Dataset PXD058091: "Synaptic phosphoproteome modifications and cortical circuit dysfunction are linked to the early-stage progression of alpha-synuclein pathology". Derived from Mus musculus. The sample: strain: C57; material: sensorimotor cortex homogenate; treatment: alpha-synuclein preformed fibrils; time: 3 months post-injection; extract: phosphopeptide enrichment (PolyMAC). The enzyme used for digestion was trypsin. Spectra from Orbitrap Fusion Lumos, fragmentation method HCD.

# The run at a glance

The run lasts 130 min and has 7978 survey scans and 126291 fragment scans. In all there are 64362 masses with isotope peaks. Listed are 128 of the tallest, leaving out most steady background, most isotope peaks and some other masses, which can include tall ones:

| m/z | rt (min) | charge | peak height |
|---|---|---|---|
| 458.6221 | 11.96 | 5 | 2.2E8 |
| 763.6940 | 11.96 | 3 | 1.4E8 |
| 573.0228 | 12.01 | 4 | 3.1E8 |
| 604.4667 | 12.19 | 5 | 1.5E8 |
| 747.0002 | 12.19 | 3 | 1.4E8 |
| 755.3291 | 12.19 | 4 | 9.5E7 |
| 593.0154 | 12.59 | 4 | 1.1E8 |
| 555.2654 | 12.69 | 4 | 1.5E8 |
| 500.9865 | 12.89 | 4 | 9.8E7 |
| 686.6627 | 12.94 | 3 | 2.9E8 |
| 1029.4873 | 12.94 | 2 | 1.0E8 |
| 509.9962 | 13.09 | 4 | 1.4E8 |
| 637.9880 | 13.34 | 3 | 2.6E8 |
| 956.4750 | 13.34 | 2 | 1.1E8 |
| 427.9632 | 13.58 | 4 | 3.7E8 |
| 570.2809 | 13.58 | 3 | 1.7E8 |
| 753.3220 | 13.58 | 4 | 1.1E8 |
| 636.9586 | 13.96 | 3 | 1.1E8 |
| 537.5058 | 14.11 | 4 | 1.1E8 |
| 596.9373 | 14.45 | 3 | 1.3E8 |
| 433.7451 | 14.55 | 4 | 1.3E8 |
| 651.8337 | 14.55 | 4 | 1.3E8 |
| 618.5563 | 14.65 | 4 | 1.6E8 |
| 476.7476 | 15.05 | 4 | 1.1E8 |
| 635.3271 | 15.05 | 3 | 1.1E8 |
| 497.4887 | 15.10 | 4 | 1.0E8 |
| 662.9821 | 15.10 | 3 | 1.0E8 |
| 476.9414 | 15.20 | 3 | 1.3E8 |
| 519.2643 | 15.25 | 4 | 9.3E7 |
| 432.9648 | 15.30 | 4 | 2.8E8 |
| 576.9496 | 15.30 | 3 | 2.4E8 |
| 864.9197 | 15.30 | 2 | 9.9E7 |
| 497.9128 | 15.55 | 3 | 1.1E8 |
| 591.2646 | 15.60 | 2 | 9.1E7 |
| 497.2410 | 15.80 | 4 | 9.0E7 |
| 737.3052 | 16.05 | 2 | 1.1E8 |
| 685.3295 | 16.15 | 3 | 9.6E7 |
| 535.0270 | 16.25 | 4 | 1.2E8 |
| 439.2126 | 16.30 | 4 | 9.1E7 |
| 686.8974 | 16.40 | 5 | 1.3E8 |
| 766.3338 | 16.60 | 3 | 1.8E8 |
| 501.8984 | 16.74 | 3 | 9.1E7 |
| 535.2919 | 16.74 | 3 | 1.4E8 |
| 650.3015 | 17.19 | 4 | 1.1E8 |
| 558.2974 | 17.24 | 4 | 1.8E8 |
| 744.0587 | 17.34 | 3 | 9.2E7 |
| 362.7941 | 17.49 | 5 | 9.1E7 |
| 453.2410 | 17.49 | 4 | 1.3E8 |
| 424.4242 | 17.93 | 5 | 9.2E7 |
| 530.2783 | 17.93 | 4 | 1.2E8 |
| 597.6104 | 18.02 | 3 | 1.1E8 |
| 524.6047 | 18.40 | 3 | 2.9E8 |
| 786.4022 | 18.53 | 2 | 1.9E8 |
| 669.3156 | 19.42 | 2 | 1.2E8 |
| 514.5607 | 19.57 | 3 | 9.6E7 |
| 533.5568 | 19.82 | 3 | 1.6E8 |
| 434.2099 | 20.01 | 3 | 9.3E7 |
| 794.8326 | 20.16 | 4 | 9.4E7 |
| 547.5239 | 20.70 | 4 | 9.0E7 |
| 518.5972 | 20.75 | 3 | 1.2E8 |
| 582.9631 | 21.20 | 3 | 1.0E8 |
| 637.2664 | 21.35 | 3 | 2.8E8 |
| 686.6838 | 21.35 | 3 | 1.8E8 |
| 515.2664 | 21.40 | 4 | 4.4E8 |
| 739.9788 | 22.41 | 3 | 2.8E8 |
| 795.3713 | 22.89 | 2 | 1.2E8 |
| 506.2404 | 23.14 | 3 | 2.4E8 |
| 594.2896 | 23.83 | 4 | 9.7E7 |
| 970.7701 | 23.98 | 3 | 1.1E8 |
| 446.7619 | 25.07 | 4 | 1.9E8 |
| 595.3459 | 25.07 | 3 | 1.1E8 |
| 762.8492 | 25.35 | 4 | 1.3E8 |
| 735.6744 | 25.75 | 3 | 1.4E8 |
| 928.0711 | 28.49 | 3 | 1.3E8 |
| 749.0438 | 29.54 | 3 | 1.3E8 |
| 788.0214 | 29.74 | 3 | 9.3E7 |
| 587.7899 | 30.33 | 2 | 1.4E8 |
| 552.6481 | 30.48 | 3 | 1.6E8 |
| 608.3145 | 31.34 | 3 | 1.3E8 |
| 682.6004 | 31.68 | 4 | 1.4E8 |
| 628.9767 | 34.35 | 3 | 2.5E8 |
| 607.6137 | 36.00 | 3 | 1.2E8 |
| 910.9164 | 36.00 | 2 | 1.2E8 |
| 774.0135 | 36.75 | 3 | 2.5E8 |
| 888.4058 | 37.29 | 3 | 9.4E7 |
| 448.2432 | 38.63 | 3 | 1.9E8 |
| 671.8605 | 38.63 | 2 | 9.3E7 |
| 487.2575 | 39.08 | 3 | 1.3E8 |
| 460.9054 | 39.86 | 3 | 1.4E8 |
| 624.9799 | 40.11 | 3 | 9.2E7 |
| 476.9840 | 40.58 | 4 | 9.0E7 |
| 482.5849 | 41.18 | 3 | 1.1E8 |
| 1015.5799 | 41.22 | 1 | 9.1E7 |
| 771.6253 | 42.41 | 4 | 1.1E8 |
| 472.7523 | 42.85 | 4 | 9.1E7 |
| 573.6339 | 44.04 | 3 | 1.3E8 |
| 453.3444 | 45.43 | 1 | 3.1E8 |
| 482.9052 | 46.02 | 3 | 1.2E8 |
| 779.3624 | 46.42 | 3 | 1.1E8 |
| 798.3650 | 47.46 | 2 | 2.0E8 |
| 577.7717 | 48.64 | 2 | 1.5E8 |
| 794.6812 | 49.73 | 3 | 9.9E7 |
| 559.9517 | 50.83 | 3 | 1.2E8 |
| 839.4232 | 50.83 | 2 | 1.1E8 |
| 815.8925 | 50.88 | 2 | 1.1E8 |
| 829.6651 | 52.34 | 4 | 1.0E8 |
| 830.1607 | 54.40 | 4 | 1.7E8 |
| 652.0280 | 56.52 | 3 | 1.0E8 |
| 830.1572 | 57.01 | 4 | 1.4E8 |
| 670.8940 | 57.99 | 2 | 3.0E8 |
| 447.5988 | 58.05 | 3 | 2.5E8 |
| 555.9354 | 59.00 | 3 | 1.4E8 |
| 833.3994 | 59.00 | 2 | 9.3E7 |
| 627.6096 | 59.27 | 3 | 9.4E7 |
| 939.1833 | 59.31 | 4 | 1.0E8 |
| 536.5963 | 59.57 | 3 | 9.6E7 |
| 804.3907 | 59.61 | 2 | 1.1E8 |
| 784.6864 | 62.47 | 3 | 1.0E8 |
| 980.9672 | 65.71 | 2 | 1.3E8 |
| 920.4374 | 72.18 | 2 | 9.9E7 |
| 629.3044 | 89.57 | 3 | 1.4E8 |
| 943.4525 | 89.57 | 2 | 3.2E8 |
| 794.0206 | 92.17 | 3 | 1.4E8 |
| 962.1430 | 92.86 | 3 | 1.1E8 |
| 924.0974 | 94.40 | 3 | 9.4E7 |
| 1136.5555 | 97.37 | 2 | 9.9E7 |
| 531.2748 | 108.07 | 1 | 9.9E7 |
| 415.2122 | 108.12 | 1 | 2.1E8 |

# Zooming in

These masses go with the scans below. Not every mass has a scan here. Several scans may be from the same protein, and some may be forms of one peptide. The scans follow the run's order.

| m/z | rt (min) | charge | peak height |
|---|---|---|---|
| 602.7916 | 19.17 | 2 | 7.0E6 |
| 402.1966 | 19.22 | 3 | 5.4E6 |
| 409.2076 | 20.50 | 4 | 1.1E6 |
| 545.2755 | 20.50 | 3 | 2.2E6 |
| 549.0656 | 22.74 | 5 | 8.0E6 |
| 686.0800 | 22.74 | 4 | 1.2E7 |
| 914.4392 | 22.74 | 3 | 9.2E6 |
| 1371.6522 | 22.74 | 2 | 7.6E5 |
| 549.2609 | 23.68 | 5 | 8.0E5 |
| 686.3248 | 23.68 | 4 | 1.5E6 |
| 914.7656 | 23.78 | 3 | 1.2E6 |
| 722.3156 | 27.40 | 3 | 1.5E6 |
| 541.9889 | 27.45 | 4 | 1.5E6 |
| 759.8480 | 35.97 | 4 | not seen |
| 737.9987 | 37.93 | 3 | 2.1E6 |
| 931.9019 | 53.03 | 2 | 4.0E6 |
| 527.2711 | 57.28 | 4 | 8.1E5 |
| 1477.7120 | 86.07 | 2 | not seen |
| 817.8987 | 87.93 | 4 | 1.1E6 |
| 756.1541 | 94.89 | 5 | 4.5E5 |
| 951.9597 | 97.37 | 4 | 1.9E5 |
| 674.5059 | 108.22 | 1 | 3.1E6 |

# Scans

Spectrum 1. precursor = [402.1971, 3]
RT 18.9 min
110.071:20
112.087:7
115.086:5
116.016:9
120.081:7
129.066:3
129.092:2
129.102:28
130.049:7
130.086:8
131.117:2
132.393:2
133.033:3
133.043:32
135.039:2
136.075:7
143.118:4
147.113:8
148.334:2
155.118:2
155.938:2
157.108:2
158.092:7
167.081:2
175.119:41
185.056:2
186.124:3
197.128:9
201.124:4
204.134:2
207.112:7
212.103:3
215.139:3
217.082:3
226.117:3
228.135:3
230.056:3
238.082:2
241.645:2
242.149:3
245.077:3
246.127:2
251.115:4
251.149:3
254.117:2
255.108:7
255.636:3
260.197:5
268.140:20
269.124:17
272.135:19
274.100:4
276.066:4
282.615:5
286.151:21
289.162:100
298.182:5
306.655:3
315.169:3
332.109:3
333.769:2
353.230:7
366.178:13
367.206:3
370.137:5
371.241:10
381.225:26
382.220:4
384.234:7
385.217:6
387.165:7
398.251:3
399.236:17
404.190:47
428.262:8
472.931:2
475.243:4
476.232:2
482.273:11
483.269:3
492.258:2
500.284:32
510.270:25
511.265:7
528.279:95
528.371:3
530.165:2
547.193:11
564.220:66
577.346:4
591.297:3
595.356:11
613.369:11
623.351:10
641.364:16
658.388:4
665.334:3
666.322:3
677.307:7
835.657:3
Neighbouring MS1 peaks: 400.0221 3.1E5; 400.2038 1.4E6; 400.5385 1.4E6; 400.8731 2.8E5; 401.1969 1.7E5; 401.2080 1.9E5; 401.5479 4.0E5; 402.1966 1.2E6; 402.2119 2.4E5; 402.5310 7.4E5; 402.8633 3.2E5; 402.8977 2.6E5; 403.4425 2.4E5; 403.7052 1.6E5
Likeliest peptide: ERLELC[Carbamidomethyl]DNR 99%
Source protein: Cytochrome b-c1 complex subunit 6, mitochondrial (Uqcrh, P99028)
Peak assignments: 112.09 imm R-NH3, 133.04 imm C(cam), 157.11 y1-H2O, 158.09 y1-NH3, 175.12 y1, 255.64 b4-H2O++, 268.14 b2-H2O, 269.12 b2-NH3, 272.14 y2-NH3, 274.10 y4-NH3++, 276.07 C[Carbamidomethyl]D internal, 282.62 y4++, 286.15 b2, 289.16 y2, 371.24 a3, 381.23 b3-H2O, 387.17 y3-NH3, 399.24 b3, 404.19 y3, 500.28 a4, 510.27 b4-H2O, 528.28 b4, 547.19 y4-NH3, 564.22 y4, 613.37 a5, 623.35 b5-H2O, 641.36 b5, 677.31 y5

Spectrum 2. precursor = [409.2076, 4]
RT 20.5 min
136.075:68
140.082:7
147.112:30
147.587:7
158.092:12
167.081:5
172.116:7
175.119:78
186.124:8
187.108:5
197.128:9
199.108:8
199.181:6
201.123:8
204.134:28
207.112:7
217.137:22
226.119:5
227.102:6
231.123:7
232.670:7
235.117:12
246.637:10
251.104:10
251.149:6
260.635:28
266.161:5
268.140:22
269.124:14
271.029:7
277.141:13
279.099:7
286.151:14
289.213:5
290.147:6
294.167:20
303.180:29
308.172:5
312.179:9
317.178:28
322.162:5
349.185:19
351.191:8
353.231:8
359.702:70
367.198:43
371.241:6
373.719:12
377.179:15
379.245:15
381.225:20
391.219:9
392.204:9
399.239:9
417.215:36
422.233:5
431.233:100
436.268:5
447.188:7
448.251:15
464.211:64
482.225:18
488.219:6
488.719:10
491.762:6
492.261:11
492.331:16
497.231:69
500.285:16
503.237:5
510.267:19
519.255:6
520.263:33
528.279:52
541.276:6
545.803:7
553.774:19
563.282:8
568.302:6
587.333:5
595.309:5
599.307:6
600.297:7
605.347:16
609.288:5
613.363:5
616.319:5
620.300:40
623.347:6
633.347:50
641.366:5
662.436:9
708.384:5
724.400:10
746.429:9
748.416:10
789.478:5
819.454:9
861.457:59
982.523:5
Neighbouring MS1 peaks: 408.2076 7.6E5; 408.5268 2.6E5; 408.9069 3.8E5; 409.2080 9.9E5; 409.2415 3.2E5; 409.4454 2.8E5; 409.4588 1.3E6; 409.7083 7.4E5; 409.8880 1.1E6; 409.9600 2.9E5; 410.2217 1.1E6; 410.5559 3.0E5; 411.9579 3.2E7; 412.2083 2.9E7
Compared with scan 1, this peptide measures about 429.23 Da heavier. The peaks in common include that scan's b2, b3, b4, b5 and y1. Shifted by that mass, divided by the ion's charge: scan 1's y4++ to 497.23 (y8++ here).
Likeliest peptide: ERLELC[Carbamidomethyl]DNRVSSR 99%
Source protein: Cytochrome b-c1 complex subunit 6, mitochondrial (Uqcrh, P99028)
Peak assignments: 158.09 y1-NH3, 175.12 y1, 268.14 b2-H2O, 269.12 b2-NH3, 286.15 b2, 294.17 y5-NH3++, 312.18 b5-H2O++, 349.19 y3, 351.19 y6-NH3++, 359.70 y6++, 371.24 a3, 381.23 b3-H2O, 399.24 b3, 417.22 y7++, 448.25 y4, 488.22 y8-H2O++, 488.72 y8-NH3++, 497.23 y8++, 500.29 a4, 510.27 b4-H2O, 528.28 b4, 553.77 y9++, 587.33 y5-NH3, 609.29 y10-H2O++, 623.35 b5-H2O, 641.37 b5
Likely also present: HRPELIDYGK (3+, m/z 409.89): 147.11 y1, 204.13 y2, 367.20 y3, 391.22 b3, 482.23 y4, 520.26 b4, 595.31 y5, 633.35 b5, 746.43 b6, 861.46 b7

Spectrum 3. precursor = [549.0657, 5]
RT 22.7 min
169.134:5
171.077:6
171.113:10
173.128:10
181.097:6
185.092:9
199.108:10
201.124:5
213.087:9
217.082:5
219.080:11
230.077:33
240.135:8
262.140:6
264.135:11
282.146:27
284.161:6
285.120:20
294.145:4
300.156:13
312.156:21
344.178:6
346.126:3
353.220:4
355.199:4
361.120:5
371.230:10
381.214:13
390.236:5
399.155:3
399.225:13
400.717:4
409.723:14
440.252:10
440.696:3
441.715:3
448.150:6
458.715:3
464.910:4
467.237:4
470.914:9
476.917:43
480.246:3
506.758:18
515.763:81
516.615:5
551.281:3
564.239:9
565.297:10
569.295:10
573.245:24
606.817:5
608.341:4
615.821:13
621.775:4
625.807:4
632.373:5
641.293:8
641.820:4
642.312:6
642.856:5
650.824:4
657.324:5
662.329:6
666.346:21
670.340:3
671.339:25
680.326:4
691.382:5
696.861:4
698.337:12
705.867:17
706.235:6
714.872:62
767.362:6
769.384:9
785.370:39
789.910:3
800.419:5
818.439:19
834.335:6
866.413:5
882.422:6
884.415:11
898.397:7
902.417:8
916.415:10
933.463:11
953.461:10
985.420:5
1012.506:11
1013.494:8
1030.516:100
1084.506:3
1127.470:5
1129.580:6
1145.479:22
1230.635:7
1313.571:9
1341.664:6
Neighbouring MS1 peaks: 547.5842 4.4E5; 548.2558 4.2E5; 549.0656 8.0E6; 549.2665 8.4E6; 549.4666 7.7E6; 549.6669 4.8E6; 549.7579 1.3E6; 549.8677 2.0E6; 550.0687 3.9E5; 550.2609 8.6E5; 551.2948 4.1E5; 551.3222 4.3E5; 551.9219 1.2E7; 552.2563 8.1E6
Likeliest peptide: GGDMSEEKPVDPAPTTVPDGENKKDK 99%
Source protein: Thioredoxin-related transmembrane protein 2 (Tmx2, Q9D710)
Peak assignments: 171.11 PT-CO internal, 173.13 TV-CO internal, 181.10 PT-H2O internal, 185.09 DP-CO internal, 199.11 PT internal, 201.12 TV internal, 213.09 DP internal, 217.08 SE internal, 219.08 MS internal, 230.08 b3, 262.14 y2, 282.15 PTT-H2O internal, 300.16 PTT internal, 312.16 PVD internal, 344.18 y9+++, 346.13 SEE internal, 355.20 EKP internal, 361.12 b4, 381.21 y6++, 390.24 y3, 399.16 PDGE internal, 399.23 PTTV internal, 400.72 y7-H2O++, 409.72 y7++, 440.25 KPVD internal, 448.15 b5, 467.24 y8++, 476.92 y13+++, 480.25 PVDPA internal, 506.76 y9-H2O++, 515.76 y9++, 564.24 b11-H2O++, 565.30 y10++, 573.25 b11++, 606.82 y11-H2O++, 615.82 y11++, 621.78 b12++, 632.37 y5, 641.29 PDGENK internal, 666.35 y12++, 705.87 y13-H2O++, 706.24 b7, 714.87 y13++, 789.91 y15-H2O++, 818.44 y7, 834.34 b8, 933.46 y8, 1012.51 y9-H2O, 1013.49 y9-NH3, 1030.52 y9, 1127.47 b11-H2O, 1129.58 y10, 1145.48 b11, 1230.64 y11, 1313.57 b13

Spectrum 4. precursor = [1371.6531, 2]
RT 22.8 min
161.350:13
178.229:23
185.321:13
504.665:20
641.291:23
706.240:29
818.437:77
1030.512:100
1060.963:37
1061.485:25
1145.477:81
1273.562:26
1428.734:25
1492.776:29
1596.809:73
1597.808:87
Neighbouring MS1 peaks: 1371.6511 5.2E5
Likeliest peptide: GGDMSEEKPVDPAPTTVPDGENKKDK isolated at M+1 60%
Source protein: Thioredoxin-related transmembrane protein 2 (Tmx2, Q9D710), if the peptide is right
Peak assignments: 641.29 PDGENK internal, 706.24 b7, 818.44 y7, 1030.51 y9, 1145.48 b11, 1428.73 y13, 1596.81 y15, 1597.81 y15 13C

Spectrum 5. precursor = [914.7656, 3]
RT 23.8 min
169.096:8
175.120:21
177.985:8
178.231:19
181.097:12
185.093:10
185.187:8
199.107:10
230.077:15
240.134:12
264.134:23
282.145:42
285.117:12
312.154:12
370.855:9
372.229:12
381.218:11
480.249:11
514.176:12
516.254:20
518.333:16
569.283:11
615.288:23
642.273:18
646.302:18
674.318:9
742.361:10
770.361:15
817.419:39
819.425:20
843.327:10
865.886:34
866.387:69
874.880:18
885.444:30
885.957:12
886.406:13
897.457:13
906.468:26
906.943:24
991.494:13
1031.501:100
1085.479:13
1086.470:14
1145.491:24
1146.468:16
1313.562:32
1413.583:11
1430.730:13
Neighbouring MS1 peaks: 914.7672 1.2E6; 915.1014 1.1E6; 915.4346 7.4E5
Against scan 3, the neutral mass is about 0.98 Da heavier. Recurring here: that scan's b3, b11 and b13. Moved by the same mass, divided by the ion's charge: scan 3's y7 to 819.43, y9 to 1031.50, y9++ to 516.25.
Likeliest peptide: GGDMSEEKPVDPAPTTVPDGEN[Deamidated]KKDK 85%
Source protein: Thioredoxin-related transmembrane protein 2 (Tmx2, Q9D710)
Peak assignments: 230.08 b3, 312.15 PVD internal, 372.23 y3-H2O, 480.25 PVDPA internal, 514.18 PDGEN[Deamidated] internal, 516.25 y9++, 518.33 y4, 642.27 PDGEN[Deamidated]K internal, 742.36 y14-NH3++, 819.43 y7, 897.46 y17-H2O++, 906.47 y17++, 1031.50 y9, 1145.49 b11, 1313.56 b13

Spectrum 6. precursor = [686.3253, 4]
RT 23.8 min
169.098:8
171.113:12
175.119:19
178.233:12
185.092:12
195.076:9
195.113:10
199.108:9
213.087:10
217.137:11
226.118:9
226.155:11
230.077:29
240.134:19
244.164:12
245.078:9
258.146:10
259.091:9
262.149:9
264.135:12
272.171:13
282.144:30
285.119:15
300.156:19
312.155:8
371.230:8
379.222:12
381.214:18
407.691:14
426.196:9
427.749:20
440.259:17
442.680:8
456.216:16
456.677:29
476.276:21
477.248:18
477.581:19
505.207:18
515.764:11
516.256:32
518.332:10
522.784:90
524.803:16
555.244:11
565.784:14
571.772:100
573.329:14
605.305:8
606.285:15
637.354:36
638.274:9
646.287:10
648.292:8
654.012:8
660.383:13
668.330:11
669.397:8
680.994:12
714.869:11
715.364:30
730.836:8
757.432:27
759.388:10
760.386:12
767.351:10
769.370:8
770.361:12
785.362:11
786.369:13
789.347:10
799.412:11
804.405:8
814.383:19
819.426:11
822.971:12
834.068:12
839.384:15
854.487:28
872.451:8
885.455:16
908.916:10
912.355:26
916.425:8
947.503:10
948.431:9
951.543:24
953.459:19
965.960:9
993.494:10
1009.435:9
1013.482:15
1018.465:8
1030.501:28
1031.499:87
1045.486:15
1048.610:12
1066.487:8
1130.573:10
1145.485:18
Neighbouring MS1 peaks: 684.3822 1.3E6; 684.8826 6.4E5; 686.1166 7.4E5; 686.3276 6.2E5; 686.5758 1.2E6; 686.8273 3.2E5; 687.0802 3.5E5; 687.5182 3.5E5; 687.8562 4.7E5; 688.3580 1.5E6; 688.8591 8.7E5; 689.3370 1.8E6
The same neutral mass as scan 5, in a different charge state and at about the same time. Recurring here: scan 5's b3, b11, y4, y7, y9 and y9++.
Likeliest peptide: GGDMSEEKPVDPAPTTVPDGEN[Deamidated]KKDK 85%
Source protein: Thioredoxin-related transmembrane protein 2 (Tmx2, Q9D710)
Peak assignments: 230.08 b3, 312.16 y8+++, 477.25 y13+++, 477.58 y13+++ 13C, 516.26 y9++, 518.33 y4, 565.78 y10++, 648.29 b13-H2O++, 715.36 y13++, 799.41 y15++, 819.43 y7, 1013.48 y9-H2O, 1031.50 y9, 1130.57 y10, 1145.49 b11

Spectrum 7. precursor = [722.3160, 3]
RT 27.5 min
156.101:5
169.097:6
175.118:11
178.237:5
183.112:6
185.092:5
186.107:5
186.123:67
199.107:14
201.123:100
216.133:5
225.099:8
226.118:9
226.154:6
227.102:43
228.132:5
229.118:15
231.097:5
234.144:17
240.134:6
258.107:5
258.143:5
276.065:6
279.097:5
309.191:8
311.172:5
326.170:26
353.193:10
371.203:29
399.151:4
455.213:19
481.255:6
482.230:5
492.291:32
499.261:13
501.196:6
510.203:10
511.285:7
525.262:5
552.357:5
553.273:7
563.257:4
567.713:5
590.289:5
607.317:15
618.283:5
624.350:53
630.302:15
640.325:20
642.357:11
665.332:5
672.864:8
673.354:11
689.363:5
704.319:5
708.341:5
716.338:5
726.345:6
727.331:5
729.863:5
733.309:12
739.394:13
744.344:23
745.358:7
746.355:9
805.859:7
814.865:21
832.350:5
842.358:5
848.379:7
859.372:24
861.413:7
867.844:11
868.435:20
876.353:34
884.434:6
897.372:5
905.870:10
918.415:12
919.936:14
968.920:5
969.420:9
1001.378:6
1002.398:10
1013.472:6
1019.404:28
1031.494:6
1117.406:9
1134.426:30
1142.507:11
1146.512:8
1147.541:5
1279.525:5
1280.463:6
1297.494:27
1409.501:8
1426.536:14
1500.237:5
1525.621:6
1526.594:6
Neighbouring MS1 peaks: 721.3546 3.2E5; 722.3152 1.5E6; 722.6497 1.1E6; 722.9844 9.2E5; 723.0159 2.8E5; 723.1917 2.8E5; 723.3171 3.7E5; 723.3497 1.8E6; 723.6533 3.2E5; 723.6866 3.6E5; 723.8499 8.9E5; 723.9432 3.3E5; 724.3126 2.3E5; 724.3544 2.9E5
Likeliest peptide: DIGKPEVEYDC[Carbamidomethyl]DNMQHSK 99%
Source protein: E3 ubiquitin-protein ligase TRIM33 (Trim33, Q99PP7)
Peak assignments: 186.11 y3++, 186.12 GK internal, 199.11 b4-NH3++, 201.12 a2, 216.13 y2-H2O, 225.10 HS internal, 226.15 KP internal, 227.10 PE internal, 229.12 b2, 234.14 y2, 258.14 a3, 276.07 DC[Carbamidomethyl] internal, 279.10 YD internal, 326.17 PEV internal, 353.19 y3-H2O, 371.20 y3, 455.21 PEVE internal, 481.26 y4-H2O, 482.23 y4-NH3, 499.26 y4, 501.20 y8-H2O++, 510.20 y8++, 511.29 b5, 567.71 y9++, 630.30 y5, 640.33 b6, 726.35 y6-H2O, 727.33 y6-NH3, 739.39 b7, 744.34 y6, 842.36 y7-NH3, 859.37 y7, 867.84 y14-NH3++, 868.44 b8, 876.35 y14++, 968.92 y16++, 969.42 y16++ 13C, 1001.38 y8-H2O, 1019.40 y8, 1031.49 b9, 1117.41 y9-NH3, 1134.43 y9, 1146.51 b10, 1280.46 y10-NH3, 1297.49 y10, 1409.50 y11-NH3, 1426.54 y11, 1525.62 y12

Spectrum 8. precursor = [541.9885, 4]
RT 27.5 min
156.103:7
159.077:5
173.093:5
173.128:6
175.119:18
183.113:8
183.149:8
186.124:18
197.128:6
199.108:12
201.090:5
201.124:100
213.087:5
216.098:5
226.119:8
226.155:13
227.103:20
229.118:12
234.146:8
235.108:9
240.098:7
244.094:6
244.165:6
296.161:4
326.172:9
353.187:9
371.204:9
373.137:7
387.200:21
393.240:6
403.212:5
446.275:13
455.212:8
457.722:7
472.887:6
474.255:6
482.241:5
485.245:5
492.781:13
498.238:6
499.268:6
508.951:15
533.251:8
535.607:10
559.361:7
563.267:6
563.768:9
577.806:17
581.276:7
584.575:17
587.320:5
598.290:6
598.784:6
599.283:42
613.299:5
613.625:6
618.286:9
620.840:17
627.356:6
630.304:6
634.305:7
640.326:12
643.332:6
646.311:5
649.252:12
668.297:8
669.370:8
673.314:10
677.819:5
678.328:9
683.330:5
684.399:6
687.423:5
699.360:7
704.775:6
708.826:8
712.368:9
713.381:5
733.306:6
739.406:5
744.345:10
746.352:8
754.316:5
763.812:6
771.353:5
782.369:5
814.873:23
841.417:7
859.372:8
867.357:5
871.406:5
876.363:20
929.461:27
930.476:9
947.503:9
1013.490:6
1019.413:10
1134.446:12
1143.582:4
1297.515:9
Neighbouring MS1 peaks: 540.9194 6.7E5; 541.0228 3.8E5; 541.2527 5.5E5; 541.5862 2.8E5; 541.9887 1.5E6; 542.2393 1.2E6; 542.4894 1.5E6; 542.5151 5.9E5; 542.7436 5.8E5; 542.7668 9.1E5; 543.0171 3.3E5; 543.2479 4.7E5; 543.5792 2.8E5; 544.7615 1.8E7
The same neutral mass as scan 7, at another charge and at about the same time. The peaks in common include that scan's y4, y5, y6, y7, y8, y9, y10 and y14++.
Likeliest peptide: DIGKPEVEYDC[Carbamidomethyl]DNMQHSK 99%
Source protein: E3 ubiquitin-protein ligase TRIM33 (Trim33, Q99PP7)
Peak assignments: 199.11 b4-NH3++, 201.12 a2, 229.12 b2, 234.15 y2, 326.17 PEV internal, 353.19 y3-H2O, 371.20 y3, 455.21 PEVE internal, 482.24 y4-NH3, 499.27 y4, 584.58 y14+++, 630.30 y5, 640.33 b6, 649.25 y10++, 704.78 y11-H2O++, 733.31 PEVEYD internal, 739.41 b7, 744.35 y6, 859.37 y7, 867.36 y14-H2O++, 876.36 y14++, 1013.49 b9-H2O, 1019.41 y8, 1134.45 y9, 1297.52 y10
Likely also present: DGAELPDPDR (2+, m/z 542.75): 175.12 y1, 244.09 b3, 373.14 b4, 387.20 y3, 599.28 y5, 712.37 y6

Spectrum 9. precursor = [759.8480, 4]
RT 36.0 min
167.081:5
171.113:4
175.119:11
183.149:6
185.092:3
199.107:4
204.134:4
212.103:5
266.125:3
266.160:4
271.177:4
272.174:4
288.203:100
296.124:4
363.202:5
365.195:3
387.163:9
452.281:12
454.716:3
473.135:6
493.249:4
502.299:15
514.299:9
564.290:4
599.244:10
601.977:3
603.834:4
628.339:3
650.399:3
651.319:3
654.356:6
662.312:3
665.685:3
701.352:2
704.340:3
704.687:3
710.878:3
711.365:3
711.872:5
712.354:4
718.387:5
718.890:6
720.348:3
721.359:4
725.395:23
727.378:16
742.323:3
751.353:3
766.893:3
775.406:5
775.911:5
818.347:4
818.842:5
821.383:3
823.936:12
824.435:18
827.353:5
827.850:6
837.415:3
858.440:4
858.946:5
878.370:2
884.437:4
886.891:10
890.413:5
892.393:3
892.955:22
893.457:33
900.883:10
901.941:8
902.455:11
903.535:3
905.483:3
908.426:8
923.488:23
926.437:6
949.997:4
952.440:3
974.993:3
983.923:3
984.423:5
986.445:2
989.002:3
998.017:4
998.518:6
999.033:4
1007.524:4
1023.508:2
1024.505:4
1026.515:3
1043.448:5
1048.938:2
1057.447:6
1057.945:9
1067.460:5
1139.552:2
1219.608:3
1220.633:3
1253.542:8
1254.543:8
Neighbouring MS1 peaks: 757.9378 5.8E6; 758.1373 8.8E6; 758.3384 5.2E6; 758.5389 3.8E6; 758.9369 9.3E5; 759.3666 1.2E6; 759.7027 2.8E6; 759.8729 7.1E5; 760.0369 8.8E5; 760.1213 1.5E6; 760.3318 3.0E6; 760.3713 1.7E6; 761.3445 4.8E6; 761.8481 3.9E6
Likeliest peptide: DRDPDHSQDREQSSFPSEPTPNPELR 90%
Source protein: CDC42 effector protein 1 (Cdc42ep1, A0A0R4J0S1)
Peak assignments: 175.12 y1, 271.18 y2-NH3, 288.20 y2, 363.20 y6++, 387.16 b3, 514.30 y4, 599.24 b5, 628.34 y5, 725.40 y6, 818.35 b14-H2O++, 818.84 b14-NH3++, 827.35 b14++, 827.85 b14++ 13C, 900.88 b15++, 905.48 y8-H2O, 923.49 y8, 983.92 b17-H2O++, 984.42 b17-H2O++ 13C, 1048.94 b18-NH3++, 1057.45 b18++, 1057.95 b18++ 13C, 1219.61 y11-NH3, 1253.54 b22-NH3++

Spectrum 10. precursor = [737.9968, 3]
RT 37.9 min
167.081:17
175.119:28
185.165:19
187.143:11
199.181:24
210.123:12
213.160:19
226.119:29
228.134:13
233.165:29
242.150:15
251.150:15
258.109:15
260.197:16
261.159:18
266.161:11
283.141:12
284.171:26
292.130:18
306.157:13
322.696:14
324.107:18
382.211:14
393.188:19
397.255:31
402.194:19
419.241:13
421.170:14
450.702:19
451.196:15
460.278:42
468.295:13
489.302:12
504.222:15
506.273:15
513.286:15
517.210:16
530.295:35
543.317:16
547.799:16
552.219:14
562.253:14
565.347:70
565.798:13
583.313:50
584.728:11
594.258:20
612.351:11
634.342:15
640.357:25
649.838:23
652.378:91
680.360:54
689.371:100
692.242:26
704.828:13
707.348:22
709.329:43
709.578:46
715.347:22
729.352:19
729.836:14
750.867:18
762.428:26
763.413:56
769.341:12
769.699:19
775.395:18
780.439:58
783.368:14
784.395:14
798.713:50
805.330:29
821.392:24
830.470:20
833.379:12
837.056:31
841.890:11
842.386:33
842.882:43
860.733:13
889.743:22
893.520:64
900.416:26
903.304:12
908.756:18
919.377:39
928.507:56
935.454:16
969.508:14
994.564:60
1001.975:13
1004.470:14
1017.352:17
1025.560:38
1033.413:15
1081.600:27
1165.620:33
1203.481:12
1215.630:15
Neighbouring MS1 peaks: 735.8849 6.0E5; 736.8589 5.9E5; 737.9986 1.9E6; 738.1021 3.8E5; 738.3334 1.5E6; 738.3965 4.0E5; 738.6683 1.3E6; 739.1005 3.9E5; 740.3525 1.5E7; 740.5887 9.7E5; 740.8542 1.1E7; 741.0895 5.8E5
Likeliest peptide: S[Phospho]RPSS[Phospho]DLNNSTLQSPAHLK 65% or S[Phospho]RPS[Phospho]SDLNNSTLQSPAHLK 30% or SRPS[Phospho]S[Phospho]DLNNSTLQSPAHLK 5%
Source protein: Serine/threonine-protein kinase MARK1 (Mark1, Q8VHJ5)
Peak assignments, assuming the first: 260.20 y2, 306.16 PAH internal, 324.11 b2, 382.21 y7-NH3++, 393.19 SPAH internal, 397.26 y3, 419.24 PAHL internal, 468.30 y4, 517.21 b9-H3PO4++, 565.35 y5, 652.38 y6, 692.24 b6-H3PO4, 762.43 y7-H2O, 763.41 y7-NH3, 780.44 y7, 805.33 b7-H3PO4, 893.52 y8, 903.30 b7, 919.38 b8-H3PO4, 994.56 y9, 1017.35 b8, 1033.41 b9-H3PO4, 1081.60 y10

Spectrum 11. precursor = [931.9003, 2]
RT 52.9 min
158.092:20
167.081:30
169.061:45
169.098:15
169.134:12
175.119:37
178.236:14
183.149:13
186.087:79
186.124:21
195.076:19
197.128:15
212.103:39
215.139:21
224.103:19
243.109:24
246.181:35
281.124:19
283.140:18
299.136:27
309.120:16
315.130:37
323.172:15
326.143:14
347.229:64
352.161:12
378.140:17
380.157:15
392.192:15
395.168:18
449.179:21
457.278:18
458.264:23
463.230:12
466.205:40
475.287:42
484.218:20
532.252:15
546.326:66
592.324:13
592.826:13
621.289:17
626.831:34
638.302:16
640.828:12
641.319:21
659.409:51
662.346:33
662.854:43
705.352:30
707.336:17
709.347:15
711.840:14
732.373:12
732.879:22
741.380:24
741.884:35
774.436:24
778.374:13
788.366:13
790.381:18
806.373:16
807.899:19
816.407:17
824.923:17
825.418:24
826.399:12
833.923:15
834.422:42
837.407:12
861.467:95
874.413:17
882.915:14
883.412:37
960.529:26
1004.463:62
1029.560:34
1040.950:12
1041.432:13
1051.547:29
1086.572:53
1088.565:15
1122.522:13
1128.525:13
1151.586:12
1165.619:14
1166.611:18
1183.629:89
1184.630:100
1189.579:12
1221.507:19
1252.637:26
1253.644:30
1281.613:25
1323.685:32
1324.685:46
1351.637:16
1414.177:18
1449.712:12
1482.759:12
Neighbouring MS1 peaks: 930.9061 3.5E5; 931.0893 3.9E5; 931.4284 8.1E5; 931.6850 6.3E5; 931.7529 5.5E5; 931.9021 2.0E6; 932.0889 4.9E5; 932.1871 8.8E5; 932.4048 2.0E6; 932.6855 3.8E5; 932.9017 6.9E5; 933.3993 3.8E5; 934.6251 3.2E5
Likeliest peptide: GQGTAS[Phospho]PGS[Phospho]VSDLAQTVK 55% or GQGT[Phospho]ASPGS[Phospho]VSDLAQTVK 45%
Source protein: Adenylate cyclase type 9 (Adcy9, P51830)
Peak assignments, assuming the first: 158.09 a2, 169.06 b2-NH3, 186.09 b2, 243.11 b3, 246.18 y2, 326.14 b4-H2O, 347.23 y3, 457.28 y4-H2O, 458.26 y4-NH3, 475.29 y4, 484.22 b6-H3PO4, 546.33 y5, 592.32 y12-H3PO4++, 592.83 y12-H3PO4++ 13C, 659.41 y6, 774.44 y7, 861.47 y8, 882.92 precursor-H3PO4++, 960.53 y9, 1029.56 y10-H3PO4, 1086.57 y11-H3PO4, 1183.63 y12-H3PO4, 1184.63 y12-H3PO4 13C, 1281.61 y12

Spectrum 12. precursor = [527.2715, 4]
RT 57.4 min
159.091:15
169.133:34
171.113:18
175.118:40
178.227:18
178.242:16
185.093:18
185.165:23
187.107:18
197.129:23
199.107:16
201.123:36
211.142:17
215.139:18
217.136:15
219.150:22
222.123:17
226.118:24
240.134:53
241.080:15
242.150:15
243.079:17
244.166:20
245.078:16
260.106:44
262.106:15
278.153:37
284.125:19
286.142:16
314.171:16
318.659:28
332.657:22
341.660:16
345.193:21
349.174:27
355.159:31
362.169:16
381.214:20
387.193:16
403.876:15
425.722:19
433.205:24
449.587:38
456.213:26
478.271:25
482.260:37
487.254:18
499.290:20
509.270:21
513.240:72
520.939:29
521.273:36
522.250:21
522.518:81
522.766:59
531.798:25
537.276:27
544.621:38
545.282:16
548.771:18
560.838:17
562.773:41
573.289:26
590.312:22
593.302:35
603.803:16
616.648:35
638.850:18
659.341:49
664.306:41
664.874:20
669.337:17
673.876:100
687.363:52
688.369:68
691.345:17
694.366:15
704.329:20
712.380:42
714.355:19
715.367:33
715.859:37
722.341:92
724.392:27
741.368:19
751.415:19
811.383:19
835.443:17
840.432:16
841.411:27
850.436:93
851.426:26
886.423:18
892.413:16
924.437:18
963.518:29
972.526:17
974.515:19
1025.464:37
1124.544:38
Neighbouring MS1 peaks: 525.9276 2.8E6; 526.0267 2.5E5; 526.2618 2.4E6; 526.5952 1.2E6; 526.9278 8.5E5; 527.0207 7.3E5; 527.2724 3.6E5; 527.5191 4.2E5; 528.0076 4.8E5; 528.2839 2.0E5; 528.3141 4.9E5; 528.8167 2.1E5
Likeliest peptide: EKTDAHFVDVIKEDSLMK isolated at M+1 99%
Source protein: Adenylate cyclase type 9 (Adcy9, P51830)
Peak assignments: 201.12 SL internal, 240.13 b2-H2O, 245.08 ED internal, 278.15 y2, 314.17 VDV internal, 332.66 b6-H2O++, 341.66 b6++, 362.17 FVD internal, 425.72 y7++, 456.21 b4-H2O, 478.27 y4, 482.26 y8++, 513.24 b9-H2O++, 520.94 y13+++, 521.27 y13+++ 13C, 522.25 b9++, 522.52 precursor-H2O++++, 522.77 precursor-NH3++++, 531.80 y9++, 544.62 y14+++, 562.77 b10-H2O++, 593.30 y5, 616.65 y16+++, 638.85 y11++, 659.34 y17+++, 664.31 b6-H2O, 704.33 y6-H2O, 712.38 y12++, 722.34 y6, 811.38 b7-H2O, 850.44 y7, 963.52 y8, 1025.46 b9-H2O, 1124.54 b10-H2O

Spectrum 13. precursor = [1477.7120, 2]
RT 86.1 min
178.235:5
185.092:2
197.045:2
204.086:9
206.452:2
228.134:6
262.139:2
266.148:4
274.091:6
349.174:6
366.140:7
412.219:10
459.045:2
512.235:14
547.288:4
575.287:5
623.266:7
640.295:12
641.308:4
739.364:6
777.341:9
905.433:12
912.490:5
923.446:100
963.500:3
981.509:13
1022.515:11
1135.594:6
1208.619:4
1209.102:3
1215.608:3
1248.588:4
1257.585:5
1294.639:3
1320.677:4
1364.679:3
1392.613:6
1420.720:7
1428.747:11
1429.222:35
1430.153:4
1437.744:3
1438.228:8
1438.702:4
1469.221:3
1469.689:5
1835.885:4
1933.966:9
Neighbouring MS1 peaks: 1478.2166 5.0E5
Likeliest peptide: VQVDGSIGRS[Phospho]PTDEIANLVPSVQYSDK 95%
Source protein: Adenylate cyclase type 9 (Adcy9, P51830)
Peak assignments: 185.09 PS internal, 228.13 b2, 262.14 y2, 349.17 y3, 412.22 PSVQ internal, 512.24 y4, 623.27 y5-NH3, 640.30 y5, 739.36 y6, 905.43 y8-H2O, 912.49 b9, 923.45 y8, 981.51 b10-H3PO4, 1022.52 y9, 1135.59 y10, 1248.59 y23-NH3++, 1294.64 b13-H3PO4, 1320.68 y12, 1392.61 b13

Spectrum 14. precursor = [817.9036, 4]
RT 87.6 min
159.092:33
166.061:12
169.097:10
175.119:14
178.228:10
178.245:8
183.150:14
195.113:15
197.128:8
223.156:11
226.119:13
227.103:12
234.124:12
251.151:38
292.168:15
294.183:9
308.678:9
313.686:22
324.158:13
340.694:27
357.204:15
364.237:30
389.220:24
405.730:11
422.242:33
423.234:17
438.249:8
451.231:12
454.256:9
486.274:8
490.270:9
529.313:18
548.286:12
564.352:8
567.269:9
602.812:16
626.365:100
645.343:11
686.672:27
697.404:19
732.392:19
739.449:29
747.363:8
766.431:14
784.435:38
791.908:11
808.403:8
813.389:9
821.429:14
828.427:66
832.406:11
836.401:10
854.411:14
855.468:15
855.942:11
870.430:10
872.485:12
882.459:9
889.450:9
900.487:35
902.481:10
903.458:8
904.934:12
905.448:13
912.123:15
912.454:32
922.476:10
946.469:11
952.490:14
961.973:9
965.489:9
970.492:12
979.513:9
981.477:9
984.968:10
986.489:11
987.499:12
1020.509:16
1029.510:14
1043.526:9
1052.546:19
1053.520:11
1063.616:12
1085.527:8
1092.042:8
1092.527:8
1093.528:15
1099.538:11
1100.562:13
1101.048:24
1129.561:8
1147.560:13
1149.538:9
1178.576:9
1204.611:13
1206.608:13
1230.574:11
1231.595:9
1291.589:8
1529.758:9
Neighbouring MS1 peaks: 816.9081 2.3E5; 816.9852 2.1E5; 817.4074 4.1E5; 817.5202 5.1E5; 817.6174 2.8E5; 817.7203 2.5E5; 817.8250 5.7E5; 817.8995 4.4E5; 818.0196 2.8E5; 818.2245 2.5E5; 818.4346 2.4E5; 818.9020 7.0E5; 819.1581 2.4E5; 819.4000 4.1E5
Likeliest peptide: RELAGVLPQVHGS[Phospho]WESLNEDWSAPPASVR isolated at M+1 70% or RELAGVLPQVHGS[Phospho]WESLN[Deamidated]EDWSAPPASVR 20%
Source protein: CDC42 effector protein 1 (Cdc42ep1, A0A0R4J0S1)
Peak assignments, assuming the first: 159.09 imm W, 175.12 y1, 313.69 b6++, 340.69 y7-NH3++, 529.31 y5, 626.37 b6, 697.40 y7, 739.45 b7, 766.43 y8-H2O, 784.44 y8, 813.39 precursor-NH3++++, 821.43 b15-H3PO4++, 870.43 b15++, 904.93 b16-H2O++, 952.49 y9-H2O, 961.97 b17-NH3++, 1063.62 b10, 1085.53 y10, 1100.56 b20-H3PO4++, 1149.54 b20++

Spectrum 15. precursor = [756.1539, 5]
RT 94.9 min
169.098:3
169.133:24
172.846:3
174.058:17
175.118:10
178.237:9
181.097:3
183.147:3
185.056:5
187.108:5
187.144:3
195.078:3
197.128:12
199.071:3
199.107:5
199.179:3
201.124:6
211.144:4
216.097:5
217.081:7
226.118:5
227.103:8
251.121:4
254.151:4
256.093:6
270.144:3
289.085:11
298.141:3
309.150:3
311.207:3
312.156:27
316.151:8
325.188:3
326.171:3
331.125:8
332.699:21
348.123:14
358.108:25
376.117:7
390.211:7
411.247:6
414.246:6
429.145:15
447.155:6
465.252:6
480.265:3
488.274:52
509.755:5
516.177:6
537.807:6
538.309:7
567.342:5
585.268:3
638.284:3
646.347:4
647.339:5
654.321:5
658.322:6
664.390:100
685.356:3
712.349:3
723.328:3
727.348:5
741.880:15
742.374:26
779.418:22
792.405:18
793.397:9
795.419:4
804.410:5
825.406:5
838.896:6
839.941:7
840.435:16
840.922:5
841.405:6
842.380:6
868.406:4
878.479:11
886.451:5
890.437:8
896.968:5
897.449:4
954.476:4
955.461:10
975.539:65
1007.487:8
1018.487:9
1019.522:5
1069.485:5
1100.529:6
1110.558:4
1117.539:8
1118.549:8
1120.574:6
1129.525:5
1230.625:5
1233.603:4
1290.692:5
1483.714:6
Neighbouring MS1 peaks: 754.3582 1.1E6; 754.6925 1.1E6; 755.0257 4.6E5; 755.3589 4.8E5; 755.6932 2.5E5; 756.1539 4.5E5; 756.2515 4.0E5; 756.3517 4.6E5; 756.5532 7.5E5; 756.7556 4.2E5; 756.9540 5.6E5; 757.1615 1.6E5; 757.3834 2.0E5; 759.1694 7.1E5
Likeliest peptide: [Acetyl]-MDSASQDINLNS[Phospho]PNKGVLSDFMTDVPVDPGVVHR 65% or [Acetyl]-MDSASQDINLNSPNKGVLS[Phospho]DFMTDVPVDPGVVHR 10% or [Acetyl]-MDSAS[Phospho]QDINLNSPNKGVLSDFMTDVPVDPGVVHR 10%
Source protein: Tumor protein D54 (Tpd52l2, Q9CYZ2)
Peak assignments, assuming the first: 169.13 VP-CO internal, 174.06 b1, 175.12 y1, 197.13 VP internal, 199.07 TD-H2O internal, 201.12 LS internal, 216.10 SQ internal, 217.08 TD internal, 254.15 PGV internal, 289.09 b2, 298.14 LSD-H2O internal, 312.16 DVP internal, 316.15 LSD internal, 331.13 SQD internal, 332.70 y6++, 348.12 a3, 358.11 b3-H2O, 376.12 b3, 390.21 y7++, 411.25 y3, 429.15 b4-H2O, 447.16 b4, 488.27 y9++, 516.18 b5-H2O, 537.81 y10++, 538.31 y10++ 13C, 567.34 y5, 664.39 y6, 779.42 y7, 878.48 y8, 975.54 y9, 1129.53 b21-H3PO4++, 1290.69 y12

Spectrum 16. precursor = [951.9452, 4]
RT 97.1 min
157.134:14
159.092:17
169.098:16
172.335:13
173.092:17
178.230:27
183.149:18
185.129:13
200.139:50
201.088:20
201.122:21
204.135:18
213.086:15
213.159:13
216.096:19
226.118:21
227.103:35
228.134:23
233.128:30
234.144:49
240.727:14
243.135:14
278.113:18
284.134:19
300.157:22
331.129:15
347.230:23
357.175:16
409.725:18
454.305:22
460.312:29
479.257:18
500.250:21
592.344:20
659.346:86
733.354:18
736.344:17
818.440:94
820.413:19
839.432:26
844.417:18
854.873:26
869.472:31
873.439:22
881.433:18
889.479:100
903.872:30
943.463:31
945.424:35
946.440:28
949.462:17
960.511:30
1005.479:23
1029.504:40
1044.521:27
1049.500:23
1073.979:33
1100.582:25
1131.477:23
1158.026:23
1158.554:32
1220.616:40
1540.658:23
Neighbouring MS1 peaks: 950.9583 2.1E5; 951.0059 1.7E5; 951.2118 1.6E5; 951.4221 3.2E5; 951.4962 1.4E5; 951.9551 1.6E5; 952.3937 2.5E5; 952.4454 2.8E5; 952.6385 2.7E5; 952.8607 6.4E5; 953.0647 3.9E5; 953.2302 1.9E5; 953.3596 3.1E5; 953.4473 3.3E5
Likeliest peptide: IADFGFS[Phospho]NEFTVGNKLDTFC[Carbamidomethyl]GSPPYAAPELFQGK 40% or IADFGFSNEFT[Phospho]VGNKLDTFC[Carbamidomethyl]GSPPYAAPELFQGK 20% or IADFGFSNEFTVGNKLDTFC[Carbamidomethyl]GS[Phospho]PPYAAPELFQGK 20% or IADFGFSNEFTVGNKLDT[Phospho]FC[Carbamidomethyl]GSPPYAAPELFQGK 5%
Source protein: Serine/threonine-protein kinase MARK1 (Mark1, Q8VHJ5)
Peak assignments, assuming the first: 157.13 a2, 185.13 b2, 204.14 y2, 300.16 b3, 409.73 y7++, 479.26 y4, 500.25 PPYAA internal, 592.34 y5, 659.35 y12++, 818.44 y7, 889.48 y8, 960.51 y9, 1049.50 y19++, 1220.62 y11

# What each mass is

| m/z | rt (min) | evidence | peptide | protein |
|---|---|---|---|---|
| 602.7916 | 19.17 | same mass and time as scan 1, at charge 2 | ERLELC[Carbamidomethyl]DNR | Uqcrh |
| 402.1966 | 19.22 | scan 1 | ERLELC[Carbamidomethyl]DNR | Uqcrh |
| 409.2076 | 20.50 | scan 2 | ERLELC[Carbamidomethyl]DNRVSSR | Uqcrh |
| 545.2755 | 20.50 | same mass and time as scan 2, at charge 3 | ERLELC[Carbamidomethyl]DNRVSSR | Uqcrh |
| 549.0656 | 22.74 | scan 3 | GGDMSEEKPVDPAPTTVPDGENKKDK | Tmx2 |
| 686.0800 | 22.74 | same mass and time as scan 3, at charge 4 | GGDMSEEKPVDPAPTTVPDGENKKDK | Tmx2 |
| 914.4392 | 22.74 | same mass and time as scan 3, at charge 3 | GGDMSEEKPVDPAPTTVPDGENKKDK | Tmx2 |
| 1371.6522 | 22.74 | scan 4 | GGDMSEEKPVDPAPTTVPDGENKKDK isolated at M+1 (uncertain) | Tmx2, if the peptide is right |
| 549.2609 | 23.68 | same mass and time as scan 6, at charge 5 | GGDMSEEKPVDPAPTTVPDGEN[Deamidated]KKDK | Tmx2 |
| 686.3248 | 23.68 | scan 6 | GGDMSEEKPVDPAPTTVPDGEN[Deamidated]KKDK | Tmx2 |
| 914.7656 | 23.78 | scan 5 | GGDMSEEKPVDPAPTTVPDGEN[Deamidated]KKDK | Tmx2 |
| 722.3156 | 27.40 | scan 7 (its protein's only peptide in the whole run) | DIGKPEVEYDC[Carbamidomethyl]DNMQHSK | Trim33 (rests on one peptide) |
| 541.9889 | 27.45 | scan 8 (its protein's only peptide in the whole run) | DIGKPEVEYDC[Carbamidomethyl]DNMQHSK | Trim33 (rests on one peptide) |
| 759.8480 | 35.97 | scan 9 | DRDPDHSQDREQSSFPSEPTPNPELR | Cdc42ep1 |
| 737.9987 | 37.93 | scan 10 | S[Phospho]RPSS[Phospho]DLNNSTLQSPAHLK (site uncertain) | Mark1 |
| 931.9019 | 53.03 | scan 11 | GQGTAS[Phospho]PGS[Phospho]VSDLAQTVK (site uncertain) | Adcy9 |
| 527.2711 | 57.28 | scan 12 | EKTDAHFVDVIKEDSLMK isolated at M+1 | Adcy9 |
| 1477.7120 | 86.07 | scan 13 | VQVDGSIGRS[Phospho]PTDEIANLVPSVQYSDK | Adcy9 |
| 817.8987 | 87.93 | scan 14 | RELAGVLPQVHGS[Phospho]WESLNEDWSAPPASVR isolated at M+1 (uncertain) | Cdc42ep1 |
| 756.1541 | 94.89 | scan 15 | [Acetyl]-MDSASQDINLNS[Phospho]PNKGVLSDFMTDVPVDPGVVHR (site uncertain) | Tpd52l2 |
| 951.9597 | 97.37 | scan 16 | IADFGFS[Phospho]NEFTVGNKLDTFC[Carbamidomethyl]GSPPYAAPELFQGK (site uncertain) | Mark1 |
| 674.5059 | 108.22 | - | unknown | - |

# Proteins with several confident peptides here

- Scans 1 and 2: 2 peptides of Cytochrome b-c1 complex subunit 6, mitochondrial (Uqcrh, P99028). These scans cover residues 46-58 of its 89 residues.
- Scans 9 and 14: 2 peptides of CDC42 effector protein 1 (Cdc42ep1, A0A0R4J0S1). These scans cover residues 178-203 and 356-384 of its 409 residues.
- Scans 10 and 16: 2 peptides of Serine/threonine-protein kinase MARK1 (Mark1, Q8VHJ5). These scans cover residues 198-231 and 390-408 of its 795 residues.
- Scans 11, 12 and 13: 3 peptides of Adenylate cyclase type 9 (Adcy9, P51830). These scans cover residues 605-622, 722-739 and 1264-1290 of its 1353 residues.